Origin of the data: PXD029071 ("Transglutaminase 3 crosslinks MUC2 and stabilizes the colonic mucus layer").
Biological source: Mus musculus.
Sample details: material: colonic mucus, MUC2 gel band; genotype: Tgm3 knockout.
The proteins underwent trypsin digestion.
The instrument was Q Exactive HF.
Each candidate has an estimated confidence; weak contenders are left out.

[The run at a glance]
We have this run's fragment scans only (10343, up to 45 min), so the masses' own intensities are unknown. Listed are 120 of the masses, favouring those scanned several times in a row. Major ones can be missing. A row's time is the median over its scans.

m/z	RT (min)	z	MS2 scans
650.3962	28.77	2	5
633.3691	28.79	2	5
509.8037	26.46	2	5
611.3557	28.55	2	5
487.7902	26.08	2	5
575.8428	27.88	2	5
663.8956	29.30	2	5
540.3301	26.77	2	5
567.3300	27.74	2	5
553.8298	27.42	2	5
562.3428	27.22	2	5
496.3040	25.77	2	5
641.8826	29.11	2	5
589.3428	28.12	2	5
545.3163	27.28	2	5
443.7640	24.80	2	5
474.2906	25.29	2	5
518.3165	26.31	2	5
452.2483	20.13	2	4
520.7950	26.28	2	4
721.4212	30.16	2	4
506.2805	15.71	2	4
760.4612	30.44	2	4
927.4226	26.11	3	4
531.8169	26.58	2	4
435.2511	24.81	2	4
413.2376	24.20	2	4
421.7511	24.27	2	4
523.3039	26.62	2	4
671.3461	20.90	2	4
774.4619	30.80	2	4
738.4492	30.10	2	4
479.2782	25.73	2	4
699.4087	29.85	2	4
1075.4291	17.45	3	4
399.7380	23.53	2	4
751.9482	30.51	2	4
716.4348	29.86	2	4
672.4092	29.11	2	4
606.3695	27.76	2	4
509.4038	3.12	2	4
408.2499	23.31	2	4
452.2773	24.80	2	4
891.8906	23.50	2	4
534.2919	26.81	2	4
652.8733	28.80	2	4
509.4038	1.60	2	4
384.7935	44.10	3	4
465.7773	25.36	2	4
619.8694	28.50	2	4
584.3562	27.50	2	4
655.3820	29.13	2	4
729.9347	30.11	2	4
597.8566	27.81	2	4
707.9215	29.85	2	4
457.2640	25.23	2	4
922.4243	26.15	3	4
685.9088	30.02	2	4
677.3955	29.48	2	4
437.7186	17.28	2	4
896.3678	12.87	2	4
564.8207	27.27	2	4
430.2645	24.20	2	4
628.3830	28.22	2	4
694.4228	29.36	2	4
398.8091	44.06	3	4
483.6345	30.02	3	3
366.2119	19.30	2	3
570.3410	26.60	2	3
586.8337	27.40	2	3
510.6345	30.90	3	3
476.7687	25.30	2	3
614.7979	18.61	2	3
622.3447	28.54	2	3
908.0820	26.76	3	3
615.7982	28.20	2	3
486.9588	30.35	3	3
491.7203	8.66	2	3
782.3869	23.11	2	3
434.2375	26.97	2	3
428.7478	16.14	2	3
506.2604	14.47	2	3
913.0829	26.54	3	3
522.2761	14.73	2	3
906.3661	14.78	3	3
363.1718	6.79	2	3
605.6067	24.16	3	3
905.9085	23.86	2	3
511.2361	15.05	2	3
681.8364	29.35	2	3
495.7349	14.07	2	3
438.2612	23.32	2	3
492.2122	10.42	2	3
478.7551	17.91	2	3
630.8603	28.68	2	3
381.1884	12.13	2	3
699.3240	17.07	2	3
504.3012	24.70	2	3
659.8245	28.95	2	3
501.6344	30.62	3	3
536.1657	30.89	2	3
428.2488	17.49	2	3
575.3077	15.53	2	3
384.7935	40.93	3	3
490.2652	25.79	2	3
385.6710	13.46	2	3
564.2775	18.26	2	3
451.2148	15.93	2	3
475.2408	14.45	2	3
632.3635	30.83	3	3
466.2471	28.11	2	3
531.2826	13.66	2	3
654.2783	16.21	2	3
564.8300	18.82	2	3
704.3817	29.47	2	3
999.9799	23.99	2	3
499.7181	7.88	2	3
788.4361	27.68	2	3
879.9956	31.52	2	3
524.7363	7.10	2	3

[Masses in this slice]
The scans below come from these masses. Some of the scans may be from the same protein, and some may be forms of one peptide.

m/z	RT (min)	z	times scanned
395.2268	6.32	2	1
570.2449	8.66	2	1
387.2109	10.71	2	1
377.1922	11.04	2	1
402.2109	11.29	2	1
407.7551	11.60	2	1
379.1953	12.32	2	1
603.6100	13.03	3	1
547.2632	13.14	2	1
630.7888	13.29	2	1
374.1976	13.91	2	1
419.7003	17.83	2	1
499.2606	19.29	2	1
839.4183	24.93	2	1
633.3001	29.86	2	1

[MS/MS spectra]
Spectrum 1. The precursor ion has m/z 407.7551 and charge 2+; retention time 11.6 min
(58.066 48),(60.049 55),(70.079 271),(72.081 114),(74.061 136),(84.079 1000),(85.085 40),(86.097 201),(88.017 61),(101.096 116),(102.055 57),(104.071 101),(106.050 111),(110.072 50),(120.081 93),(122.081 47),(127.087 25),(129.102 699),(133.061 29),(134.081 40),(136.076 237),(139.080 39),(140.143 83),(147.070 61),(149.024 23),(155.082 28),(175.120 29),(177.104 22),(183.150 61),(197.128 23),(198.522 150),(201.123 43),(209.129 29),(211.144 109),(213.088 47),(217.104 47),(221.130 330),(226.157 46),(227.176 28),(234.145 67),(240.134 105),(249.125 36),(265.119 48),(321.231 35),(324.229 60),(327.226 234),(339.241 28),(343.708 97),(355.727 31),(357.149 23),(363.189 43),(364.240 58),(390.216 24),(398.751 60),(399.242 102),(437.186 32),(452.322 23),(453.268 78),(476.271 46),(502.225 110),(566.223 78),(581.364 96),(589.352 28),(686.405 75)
Fragment annotation: no assignments
Match: unknown

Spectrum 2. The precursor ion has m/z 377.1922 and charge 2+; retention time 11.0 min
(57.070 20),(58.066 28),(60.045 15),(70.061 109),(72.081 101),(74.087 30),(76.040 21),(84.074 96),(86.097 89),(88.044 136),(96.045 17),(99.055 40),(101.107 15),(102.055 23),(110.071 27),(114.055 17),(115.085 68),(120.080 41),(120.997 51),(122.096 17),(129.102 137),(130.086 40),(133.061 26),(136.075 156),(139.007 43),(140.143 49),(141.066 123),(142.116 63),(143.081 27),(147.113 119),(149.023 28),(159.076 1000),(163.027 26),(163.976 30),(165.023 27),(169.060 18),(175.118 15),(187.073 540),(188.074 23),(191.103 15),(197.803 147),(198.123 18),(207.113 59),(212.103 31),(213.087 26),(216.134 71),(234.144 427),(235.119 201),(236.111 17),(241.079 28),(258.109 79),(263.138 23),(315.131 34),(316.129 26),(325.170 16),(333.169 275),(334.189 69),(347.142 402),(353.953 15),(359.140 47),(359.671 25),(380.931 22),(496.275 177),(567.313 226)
Fragment annotation: 147.11 -> y1 +K; 234.14 -> y2 +S; 496.28 -> y4 +YV; 567.31 -> y5 +A; 187.07 -> b2 +DA; 258.11 -> b3 +A; 129.10 -> y1-H2O; 130.09 -> y1-NH3; 216.13 -> y2-H2O; 169.06 -> b2-H2O; 159.08 -> a2; 115.09 -> int AA-CO; 143.08 -> int AA; 263.14 -> int YV; 60.05 -> immonium S; 72.08 -> immonium V; 101.11 -> immonium K; 136.08 -> immonium Y; 188.07 -> b2 isotope
Match: DAAYVSK (confidence 0.80) / other (confidence 0.20)

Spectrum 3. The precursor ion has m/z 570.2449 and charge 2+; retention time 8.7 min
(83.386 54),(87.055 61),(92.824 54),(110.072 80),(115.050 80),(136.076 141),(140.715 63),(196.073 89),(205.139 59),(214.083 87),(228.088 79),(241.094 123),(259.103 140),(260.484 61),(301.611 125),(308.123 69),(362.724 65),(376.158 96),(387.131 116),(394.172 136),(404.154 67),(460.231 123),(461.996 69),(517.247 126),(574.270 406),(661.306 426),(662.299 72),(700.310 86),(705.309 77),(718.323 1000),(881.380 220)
Fragment annotation: 460.23 -> y6; 517.25 -> y7 +G; 574.27 -> y8 +G; 661.31 -> y9 +S; 718.32 -> y10 +G; 881.38 -> y11 +Y; 115.05 -> b2 +GG; 259.10 -> b4 +GS; 700.31 -> y10-H2O; 241.09 -> b4-H2O; 404.15 -> b5-H2O; 87.06 -> a2; 308.12 -> int GSY; 136.08 -> immonium Y
Match: GGGSYGSGGGGGGGR (confidence 0.99)
Source protein: Keratin, type II cytoskeletal 1 (KRT1, P04264, Homo sapiens) (or a close relative), a common contaminant

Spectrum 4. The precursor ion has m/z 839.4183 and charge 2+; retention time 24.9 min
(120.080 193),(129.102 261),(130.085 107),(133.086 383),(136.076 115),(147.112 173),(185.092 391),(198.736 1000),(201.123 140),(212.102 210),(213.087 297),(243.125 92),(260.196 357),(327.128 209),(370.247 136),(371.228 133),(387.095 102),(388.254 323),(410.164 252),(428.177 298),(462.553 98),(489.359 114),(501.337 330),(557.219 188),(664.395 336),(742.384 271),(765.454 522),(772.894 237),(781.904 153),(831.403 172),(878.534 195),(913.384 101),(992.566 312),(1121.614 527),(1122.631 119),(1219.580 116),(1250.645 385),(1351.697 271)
Fragment annotation: 147.11 -> y1 +K; 260.20 -> y2 +L; 388.25 -> y3 +Q; 501.34 -> y4 +L; 664.40 -> y5 +Y; 765.45 -> y6 +T; 878.53 -> y7 +L; 992.57 -> y8 +N; 1121.61 -> y9 +E; 1250.65 -> y10 +E; 1351.70 -> y11 +T; 781.90 -> y13++ +PN; 213.09 -> b2 +DP; 327.13 -> b3 +N; 428.18 -> b4 +T; 557.22 -> b5 +E; 913.38 -> b8 +ENL; 129.10 -> y1-H2O; 130.09 -> y1-NH3; 371.23 -> y3-NH3; 772.89 -> y13-H2O++; 410.16 -> b4-H2O; 185.09 -> a2; 212.10 -> int PN; 136.08 -> immonium Y
Match: DPNTEENLTYLQLK (confidence 0.99)
Source protein: Desmoplakin (Dsp, E9Q557)

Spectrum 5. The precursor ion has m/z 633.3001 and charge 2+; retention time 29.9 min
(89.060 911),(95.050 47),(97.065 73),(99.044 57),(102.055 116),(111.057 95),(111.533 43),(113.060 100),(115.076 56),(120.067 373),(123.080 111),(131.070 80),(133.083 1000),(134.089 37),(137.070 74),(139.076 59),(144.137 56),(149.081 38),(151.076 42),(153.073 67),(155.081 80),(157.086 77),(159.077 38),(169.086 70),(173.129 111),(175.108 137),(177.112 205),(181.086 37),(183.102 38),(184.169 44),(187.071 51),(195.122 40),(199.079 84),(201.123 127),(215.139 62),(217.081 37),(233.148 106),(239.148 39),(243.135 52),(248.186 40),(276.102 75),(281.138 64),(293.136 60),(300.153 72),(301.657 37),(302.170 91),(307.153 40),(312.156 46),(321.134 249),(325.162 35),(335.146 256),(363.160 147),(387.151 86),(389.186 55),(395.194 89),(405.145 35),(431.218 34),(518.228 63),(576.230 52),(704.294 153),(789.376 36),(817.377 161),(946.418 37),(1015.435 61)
Fragment annotation: 120.07 -> y1 +T; 233.15 -> y2 +L; 187.07 -> b2 +AD; 300.15 -> b3 +L; 576.23 -> b5 +EM[+15.9949]; 704.29 -> b6 +Q; 817.38 -> b7 +I; 946.42 -> b8 +E; 102.06 -> y1-H2O; 215.14 -> y2-H2O; 302.17 -> y3-H2O; 431.22 -> y4-H2O; 1015.44 -> b9-H2O; 159.08 -> a2; 789.38 -> a7; 389.19 -> int M[+15.9949]QI; 405.15 -> int EM[+15.9949]Q; 518.23 -> int LEM[+15.9949]Q
Match: ADLEM[+15.9949]QIESLT (confidence 0.99)
Source protein: Keratin, type I cytoskeletal 10 (KRT10, P13645, Homo sapiens) (or a close relative), a common contaminant

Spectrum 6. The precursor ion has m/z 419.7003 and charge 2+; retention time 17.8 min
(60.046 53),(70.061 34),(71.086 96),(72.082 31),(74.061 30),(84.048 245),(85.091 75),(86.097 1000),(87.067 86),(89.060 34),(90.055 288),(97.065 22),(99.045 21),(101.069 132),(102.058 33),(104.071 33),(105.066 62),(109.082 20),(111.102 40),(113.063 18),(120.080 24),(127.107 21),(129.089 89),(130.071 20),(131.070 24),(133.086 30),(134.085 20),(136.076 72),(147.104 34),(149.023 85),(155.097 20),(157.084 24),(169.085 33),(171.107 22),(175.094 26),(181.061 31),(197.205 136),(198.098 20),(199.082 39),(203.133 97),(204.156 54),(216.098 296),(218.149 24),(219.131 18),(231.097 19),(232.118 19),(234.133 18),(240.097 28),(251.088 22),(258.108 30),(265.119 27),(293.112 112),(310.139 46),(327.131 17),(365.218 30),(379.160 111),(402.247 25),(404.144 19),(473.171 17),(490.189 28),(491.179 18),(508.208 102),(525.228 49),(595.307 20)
Fragment annotation: 90.06 -> y1 +A; 216.10 -> b2 +SQ; 379.16 -> b3 +Y; 508.21 -> b4 +E; 490.19 -> b4-H2O; 491.18 -> b4-NH3; 240.10 -> int EQ-H2O; 258.11 -> int EQ; 265.12 -> int YE-CO; 293.11 -> int YE; 86.10 -> immonium L/I; 101.07 -> immonium Q; 136.08 -> immonium Y
Match: SQYEQLA (confidence 0.85) / other (confidence 0.15)
Source protein: Keratin, type I cytoskeletal 10 (KRT10, P13645, Homo sapiens) (or a close relative), a common contaminant

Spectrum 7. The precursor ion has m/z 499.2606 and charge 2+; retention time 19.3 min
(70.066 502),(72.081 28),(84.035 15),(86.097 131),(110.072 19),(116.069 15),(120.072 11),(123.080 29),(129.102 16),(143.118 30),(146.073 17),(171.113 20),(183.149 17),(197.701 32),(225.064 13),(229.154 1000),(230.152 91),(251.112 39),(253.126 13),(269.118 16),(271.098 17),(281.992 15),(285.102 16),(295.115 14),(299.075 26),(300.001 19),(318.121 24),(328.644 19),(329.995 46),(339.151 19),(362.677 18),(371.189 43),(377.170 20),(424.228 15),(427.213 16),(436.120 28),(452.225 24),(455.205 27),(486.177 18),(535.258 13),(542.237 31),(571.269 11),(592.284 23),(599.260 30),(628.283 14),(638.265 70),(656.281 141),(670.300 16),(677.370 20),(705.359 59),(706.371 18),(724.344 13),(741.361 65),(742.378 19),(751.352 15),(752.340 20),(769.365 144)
Fragment annotation: 229.15 -> y2 +PL; 171.11 -> b2 +AV; 455.21 -> b4 +M[+15.9949]H; 542.24 -> b5 +S; 656.28 -> b6 +N; 328.64 -> b6++; 769.37 -> b7 +I; 592.28 -> b6-CH4SO; 638.27 -> b6-H2O; 751.35 -> b7-H2O; 752.34 -> b7-NH3; 143.12 -> a2; 427.21 -> a4; 628.28 -> a6; 285.10 -> int M[+15.9949]H; 452.23 -> int HSNI; 486.18 -> int M[+15.9949]HSN; 70.07 -> immonium P; 72.08 -> immonium V; 86.10 -> immonium L/I; 110.07 -> immonium H
Match: AVM[+15.9949]HSNIPL (confidence 0.95)
Source protein: Mucin-2 (Muc2, Q80Z19)

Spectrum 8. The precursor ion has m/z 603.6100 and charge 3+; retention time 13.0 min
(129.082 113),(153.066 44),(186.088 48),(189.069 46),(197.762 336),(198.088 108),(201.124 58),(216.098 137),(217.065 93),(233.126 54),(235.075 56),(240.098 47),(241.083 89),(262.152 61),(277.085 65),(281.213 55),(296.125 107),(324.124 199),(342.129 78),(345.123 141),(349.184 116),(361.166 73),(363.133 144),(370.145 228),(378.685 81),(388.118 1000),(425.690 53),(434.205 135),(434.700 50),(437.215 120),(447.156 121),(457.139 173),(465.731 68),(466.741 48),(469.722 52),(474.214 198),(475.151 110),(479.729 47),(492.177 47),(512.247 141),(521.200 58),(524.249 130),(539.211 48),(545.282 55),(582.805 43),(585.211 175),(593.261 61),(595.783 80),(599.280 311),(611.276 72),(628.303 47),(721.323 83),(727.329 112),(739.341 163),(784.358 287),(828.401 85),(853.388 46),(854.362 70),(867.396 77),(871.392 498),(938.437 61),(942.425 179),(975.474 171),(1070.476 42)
Fragment annotation: 262.15 -> y2 +SR; 349.18 -> y3 +S; 512.25 -> y4 +Y; 599.28 -> y5 +S; 727.33 -> y6 +Q; 784.36 -> y7 +G; 871.39 -> y8 +S; 942.43 -> y9 +A; 1070.48 -> y10 +Q; 437.22 -> b4; 524.25 -> b5 +S; 611.28 -> b6 +S; 739.34 -> b7 +Q; 867.40 -> b8 +Q; 434.21 -> b8++; 938.44 -> b9 +A; 469.72 -> b9++; 853.39 -> y8-H2O; 854.36 -> y8-NH3; 593.26 -> b6-H2O; 721.32 -> b7-H2O; 361.17 -> b7-H2O++; 425.69 -> b8-NH3++; 198.09 -> int ASG-H2O; 216.10 -> int ASG
Match: DAHLSSQQASGQSYSSR (confidence 0.99)
Source protein: Keratin, type I cytoskeletal 16 (KRT16, P08779, Homo sapiens) (or a close relative), a common contaminant

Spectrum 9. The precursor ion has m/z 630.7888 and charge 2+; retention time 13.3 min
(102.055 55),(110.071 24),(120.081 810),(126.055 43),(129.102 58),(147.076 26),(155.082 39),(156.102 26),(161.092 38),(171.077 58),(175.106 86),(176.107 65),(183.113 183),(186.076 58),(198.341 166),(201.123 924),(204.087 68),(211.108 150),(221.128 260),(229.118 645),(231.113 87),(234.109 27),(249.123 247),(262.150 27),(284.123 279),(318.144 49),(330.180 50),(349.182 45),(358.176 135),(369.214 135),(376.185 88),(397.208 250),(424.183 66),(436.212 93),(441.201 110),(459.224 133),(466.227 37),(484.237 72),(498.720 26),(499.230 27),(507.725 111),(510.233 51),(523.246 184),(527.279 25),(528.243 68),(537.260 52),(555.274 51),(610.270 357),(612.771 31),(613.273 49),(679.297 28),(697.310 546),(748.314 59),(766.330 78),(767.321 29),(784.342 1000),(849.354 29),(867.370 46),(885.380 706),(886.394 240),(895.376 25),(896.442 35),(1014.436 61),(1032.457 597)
Fragment annotation: 262.15 -> y2 +SR; 349.18 -> y3 +S; 436.21 -> y4 +S; 523.25 -> y5 +S; 697.31 -> y7 +SS; 784.34 -> y8 +S; 1032.46 -> y10 +FT; 229.12 -> b2 +EV; 376.19 -> b3 +F; 679.30 -> y7-H2O; 766.33 -> y8-H2O; 767.32 -> y8-NH3; 867.37 -> y9-H2O; 507.73 -> y10-H2O++; 211.11 -> b2-H2O; 358.18 -> b3-H2O; 459.22 -> b4-H2O; 102.06 -> a1; 201.12 -> a2; 221.13 -> int FT-CO; 231.11 -> int FT-H2O; 249.12 -> int FT; 120.08 -> immonium F
Match: EVFTSSSSSSSR (confidence 0.99)
Source protein: Keratin, type I cytoskeletal 16 (KRT16, P08779, Homo sapiens) (or a close relative), a common contaminant

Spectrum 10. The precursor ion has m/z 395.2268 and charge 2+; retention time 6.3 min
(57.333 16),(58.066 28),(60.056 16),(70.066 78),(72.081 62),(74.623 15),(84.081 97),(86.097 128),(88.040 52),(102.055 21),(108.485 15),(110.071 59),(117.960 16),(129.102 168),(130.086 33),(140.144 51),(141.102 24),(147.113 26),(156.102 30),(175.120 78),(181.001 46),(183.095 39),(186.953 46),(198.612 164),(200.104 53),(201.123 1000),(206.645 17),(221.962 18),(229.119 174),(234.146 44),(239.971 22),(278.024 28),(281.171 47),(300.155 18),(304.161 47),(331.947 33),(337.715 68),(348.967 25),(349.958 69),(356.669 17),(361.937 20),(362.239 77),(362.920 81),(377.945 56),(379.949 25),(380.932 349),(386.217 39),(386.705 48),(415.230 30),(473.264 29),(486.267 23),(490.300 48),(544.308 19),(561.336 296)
Fragment annotation: 147.11 -> y1 +K; 234.15 -> y2 +S; 362.24 -> y3 +K; 490.30 -> y4 +Q; 561.34 -> y5 +A; 281.17 -> y5++; 337.72 -> y6++ +I; 229.12 -> b2 +DI; 300.16 -> b3 +A; 129.10 -> y1-H2O; 130.09 -> y1-NH3; 544.31 -> y5-NH3; 88.04 -> a1; 201.12 -> a2; 386.22 -> precursor-H2O++; 200.10 -> int AQ; 415.23 -> int AQKS; 84.08 -> immonium K-NH3; 86.10 -> immonium L/I
Match: DIAQKSK (confidence 0.99)
Source protein: Keratin, type II cytoskeletal 1 (KRT1, P04264, Homo sapiens) (or a close relative), a common contaminant

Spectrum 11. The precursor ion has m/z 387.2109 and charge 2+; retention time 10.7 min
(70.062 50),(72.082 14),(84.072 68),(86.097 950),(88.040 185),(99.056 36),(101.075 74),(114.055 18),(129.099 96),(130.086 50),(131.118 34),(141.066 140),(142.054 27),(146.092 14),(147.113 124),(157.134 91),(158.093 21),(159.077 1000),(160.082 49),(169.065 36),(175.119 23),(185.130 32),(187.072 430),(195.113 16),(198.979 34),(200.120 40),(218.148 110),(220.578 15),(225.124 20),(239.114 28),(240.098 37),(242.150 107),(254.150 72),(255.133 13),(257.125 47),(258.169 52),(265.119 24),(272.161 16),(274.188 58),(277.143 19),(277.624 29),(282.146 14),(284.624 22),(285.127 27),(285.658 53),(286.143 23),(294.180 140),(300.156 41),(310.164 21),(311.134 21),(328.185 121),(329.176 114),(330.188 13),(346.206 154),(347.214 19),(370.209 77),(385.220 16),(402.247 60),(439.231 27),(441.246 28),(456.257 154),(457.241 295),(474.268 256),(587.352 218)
Fragment annotation: 147.11 -> y1 +K; 218.15 -> y2 +A; 346.21 -> y3 +Q; 474.27 -> y4 +Q; 587.35 -> y5 +L; 294.18 -> y5++; 187.07 -> b2 +DA; 300.16 -> b3 +L; 130.09 -> y1-NH3; 456.26 -> y4-H2O; 457.24 -> y4-NH3; 282.15 -> b3-H2O; 88.04 -> a1; 159.08 -> a2; 272.16 -> a3; 157.13 -> int AL-CO; 185.13 -> int AL; 242.15 -> int LQ; 257.13 -> int QQ; 370.21 -> int LQQ; 441.25 -> int ALQQ; 86.10 -> immonium L/I; 160.08 -> a2 isotope
Match: DALQQAK (confidence 0.95)
Source protein: Keratin, type II cytoskeletal 1 (KRT1, P04264, Homo sapiens) (or a close relative), a common contaminant

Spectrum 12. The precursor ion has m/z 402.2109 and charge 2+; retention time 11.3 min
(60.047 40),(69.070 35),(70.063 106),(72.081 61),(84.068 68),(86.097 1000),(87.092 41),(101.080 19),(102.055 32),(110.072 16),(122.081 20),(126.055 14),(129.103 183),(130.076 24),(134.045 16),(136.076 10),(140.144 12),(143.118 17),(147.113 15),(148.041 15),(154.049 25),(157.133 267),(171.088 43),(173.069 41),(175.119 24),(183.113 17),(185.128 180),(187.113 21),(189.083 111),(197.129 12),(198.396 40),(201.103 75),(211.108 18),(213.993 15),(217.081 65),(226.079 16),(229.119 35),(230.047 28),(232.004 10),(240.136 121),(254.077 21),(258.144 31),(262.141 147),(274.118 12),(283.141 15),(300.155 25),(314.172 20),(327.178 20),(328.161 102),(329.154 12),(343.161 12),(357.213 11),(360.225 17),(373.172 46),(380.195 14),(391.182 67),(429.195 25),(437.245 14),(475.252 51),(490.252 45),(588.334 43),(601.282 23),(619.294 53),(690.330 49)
Fragment annotation: 147.11 -> y1 +K; 262.14 -> y2 +D; 391.18 -> y3 +E; 619.29 -> y5 +DI; 185.13 -> b2 +AL; 300.16 -> b3 +D; 129.10 -> y1-H2O; 373.17 -> y3-H2O; 601.28 -> y5-H2O; 157.13 -> a2; 229.12 -> int LD; 86.10 -> immonium L/I; 102.06 -> immonium E
Match: ALDIEDK (confidence 0.25) / LAEDIDK (confidence 0.15) / LAEDLDK (confidence 0.15) / other (confidence 0.45)

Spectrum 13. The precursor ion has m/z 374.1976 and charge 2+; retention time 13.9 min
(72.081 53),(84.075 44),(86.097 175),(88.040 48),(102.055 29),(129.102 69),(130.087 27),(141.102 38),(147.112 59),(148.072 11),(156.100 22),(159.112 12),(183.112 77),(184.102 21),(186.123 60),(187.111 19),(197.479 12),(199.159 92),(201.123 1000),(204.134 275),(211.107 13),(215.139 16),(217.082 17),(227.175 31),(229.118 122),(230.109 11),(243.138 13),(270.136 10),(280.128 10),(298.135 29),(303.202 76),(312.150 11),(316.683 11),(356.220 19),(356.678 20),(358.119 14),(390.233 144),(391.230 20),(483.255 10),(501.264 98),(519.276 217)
Fragment annotation: 147.11 -> y1 +K; 204.13 -> y2 +G; 303.20 -> y3 +V; 390.23 -> y4 +S; 519.28 -> y5 +E; 316.68 -> y6++ +L; 229.12 -> b2 +DL; 129.10 -> y1-H2O; 130.09 -> y1-NH3; 186.12 -> y2-H2O; 501.26 -> y5-H2O; 211.11 -> b2-H2O; 88.04 -> a1; 201.12 -> a2; 217.08 -> int ES; 72.08 -> immonium V; 86.10 -> immonium L/I; 102.06 -> immonium E
Match: DLESVGK (confidence 0.99)
Source protein: Dermcidin (DCD, P81605, Homo sapiens), a common contaminant

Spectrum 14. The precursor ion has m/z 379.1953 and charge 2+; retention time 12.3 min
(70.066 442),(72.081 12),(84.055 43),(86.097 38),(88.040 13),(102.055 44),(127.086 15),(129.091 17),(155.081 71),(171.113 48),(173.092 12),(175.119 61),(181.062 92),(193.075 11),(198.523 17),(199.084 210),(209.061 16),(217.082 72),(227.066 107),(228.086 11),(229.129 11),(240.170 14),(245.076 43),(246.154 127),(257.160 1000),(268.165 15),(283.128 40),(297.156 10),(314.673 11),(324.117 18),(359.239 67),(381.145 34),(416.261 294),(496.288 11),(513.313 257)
Fragment annotation: 175.12 -> y1 +R; 246.15 -> y2 +A; 359.24 -> y3 +L; 416.26 -> y4 +G; 513.31 -> y5 +P; 257.16 -> y5++; 314.67 -> y6++ +D; 245.08 -> b2 +ED; 229.13 -> y2-NH3; 496.29 -> y5-NH3; 227.07 -> b2-H2O; 324.12 -> b3-H2O; 102.06 -> a1; 217.08 -> a2; 127.09 -> int PG-CO; 155.08 -> int PG; 171.11 -> int GL; 268.17 -> int PGL; 70.07 -> immonium P; 86.10 -> immonium L/I; 88.04 -> immonium D
Match: EDPGLAR (confidence 0.99)
Source protein: Dermcidin (DCD, P81605, Homo sapiens), a common contaminant

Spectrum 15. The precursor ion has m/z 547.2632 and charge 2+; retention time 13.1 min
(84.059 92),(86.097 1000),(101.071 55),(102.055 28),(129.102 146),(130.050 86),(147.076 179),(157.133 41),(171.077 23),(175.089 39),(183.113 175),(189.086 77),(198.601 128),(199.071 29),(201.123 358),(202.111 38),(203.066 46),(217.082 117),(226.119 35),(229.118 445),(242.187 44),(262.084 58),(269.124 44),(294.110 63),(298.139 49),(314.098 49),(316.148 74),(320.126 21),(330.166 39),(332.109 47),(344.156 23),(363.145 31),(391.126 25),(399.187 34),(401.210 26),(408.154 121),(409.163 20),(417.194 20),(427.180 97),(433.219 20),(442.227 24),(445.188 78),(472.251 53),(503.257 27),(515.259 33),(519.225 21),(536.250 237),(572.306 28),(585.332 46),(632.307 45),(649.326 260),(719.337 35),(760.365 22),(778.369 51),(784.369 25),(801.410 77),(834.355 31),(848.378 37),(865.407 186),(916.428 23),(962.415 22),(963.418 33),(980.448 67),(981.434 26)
Fragment annotation: 147.08 -> y1 +Q; 294.11 -> y2 +M[+15.9949]; 408.15 -> y3 +N; 536.25 -> y4 +K; 649.33 -> y5 +L; 778.37 -> y6 +E; 865.41 -> y7 +S; 980.45 -> y8 +D; 229.12 -> b2 +LD; 316.15 -> b3 +S; 445.19 -> b4 +E; 130.05 -> y1-NH3; 344.16 -> y3-CH4SO; 391.13 -> y3-NH3; 472.25 -> y4-CH4SO; 519.23 -> y4-NH3; 585.33 -> y5-CH4SO; 632.31 -> y5-NH3; 760.37 -> y6-H2O; 801.41 -> y7-CH4SO; 848.38 -> y7-NH3; 962.42 -> y8-H2O; 963.42 -> y8-NH3; 298.14 -> b3-H2O; 427.18 -> b4-H2O; 201.12 -> a2; 417.19 -> a4; 189.09 -> int SE-CO; 199.07 -> int SE-H2O; 203.07 -> int DS; 217.08 -> int SE; 242.19 -> int LK; 262.08 -> int NM[+15.9949]; 314.10 -> int DSE-H2O; 330.17 -> int SEL; 332.11 -> int DSE; 86.10 -> immonium L/I; 101.07 -> immonium Q; 102.06 -> immonium E
Match: LDSELKNM[+15.9949]Q (confidence 0.99)
Source protein: Keratin, type II cytoskeletal 1 (KRT1, P04264, Homo sapiens) (or a close relative), a common contaminant

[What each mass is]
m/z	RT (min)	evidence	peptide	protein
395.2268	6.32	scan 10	DIAQKSK	KRT1 of Homo sapiens (or a close relative), a contaminant
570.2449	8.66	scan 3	GGGSYGSGGGGGGGR	KRT1 of Homo sapiens (or a close relative), a contaminant
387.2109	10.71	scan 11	DALQQAK	KRT1 of Homo sapiens (or a close relative), a contaminant
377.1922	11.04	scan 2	DAAYVSK (uncertain)	-
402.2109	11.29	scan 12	ALDIEDK (only a guess)	-
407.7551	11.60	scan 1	unassigned	-
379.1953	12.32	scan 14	EDPGLAR	DCD of Homo sapiens, a contaminant
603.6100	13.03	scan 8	DAHLSSQQASGQSYSSR	KRT16 of Homo sapiens (or a close relative), a contaminant
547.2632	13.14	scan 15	LDSELKNM[+15.9949]Q	KRT1 of Homo sapiens (or a close relative), a contaminant
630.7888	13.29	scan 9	EVFTSSSSSSSR	KRT16 of Homo sapiens (or a close relative), a contaminant
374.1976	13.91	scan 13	DLESVGK	DCD of Homo sapiens, a contaminant
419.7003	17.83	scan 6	SQYEQLA	KRT10 of Homo sapiens (or a close relative), a contaminant
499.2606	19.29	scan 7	AVM[+15.9949]HSNIPL	Muc2
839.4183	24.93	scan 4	DPNTEENLTYLQLK	Dsp
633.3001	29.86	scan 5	ADLEM[+15.9949]QIESLT	KRT10 of Homo sapiens (or a close relative), a contaminant

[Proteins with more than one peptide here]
- Scans 3, 10, 11 and 15: 4 peptides of Keratin, type II cytoskeletal 1 (KRT1, P04264, Homo sapiens), a common contaminant. These scans cover residues 252-260, 360-366, 449-455 and 535-549 of its 644 residues.
- Scans 5 and 6: 2 peptides of Keratin, type I cytoskeletal 10 (KRT10, P13645, Homo sapiens), a common contaminant. These scans cover residues 267-277 and 323-329 of its 584 residues.
- Scans 8 and 9: 2 peptides of Keratin, type I cytoskeletal 16 (KRT16, P08779, Homo sapiens), a common contaminant. These scans cover residues 425-453 of its 473 residues.
- Scans 13 and 14: 2 peptides of Dermcidin (DCD, P81605, Homo sapiens), a common contaminant. These scans cover residues 47-53 and 90-96 of its 110 residues.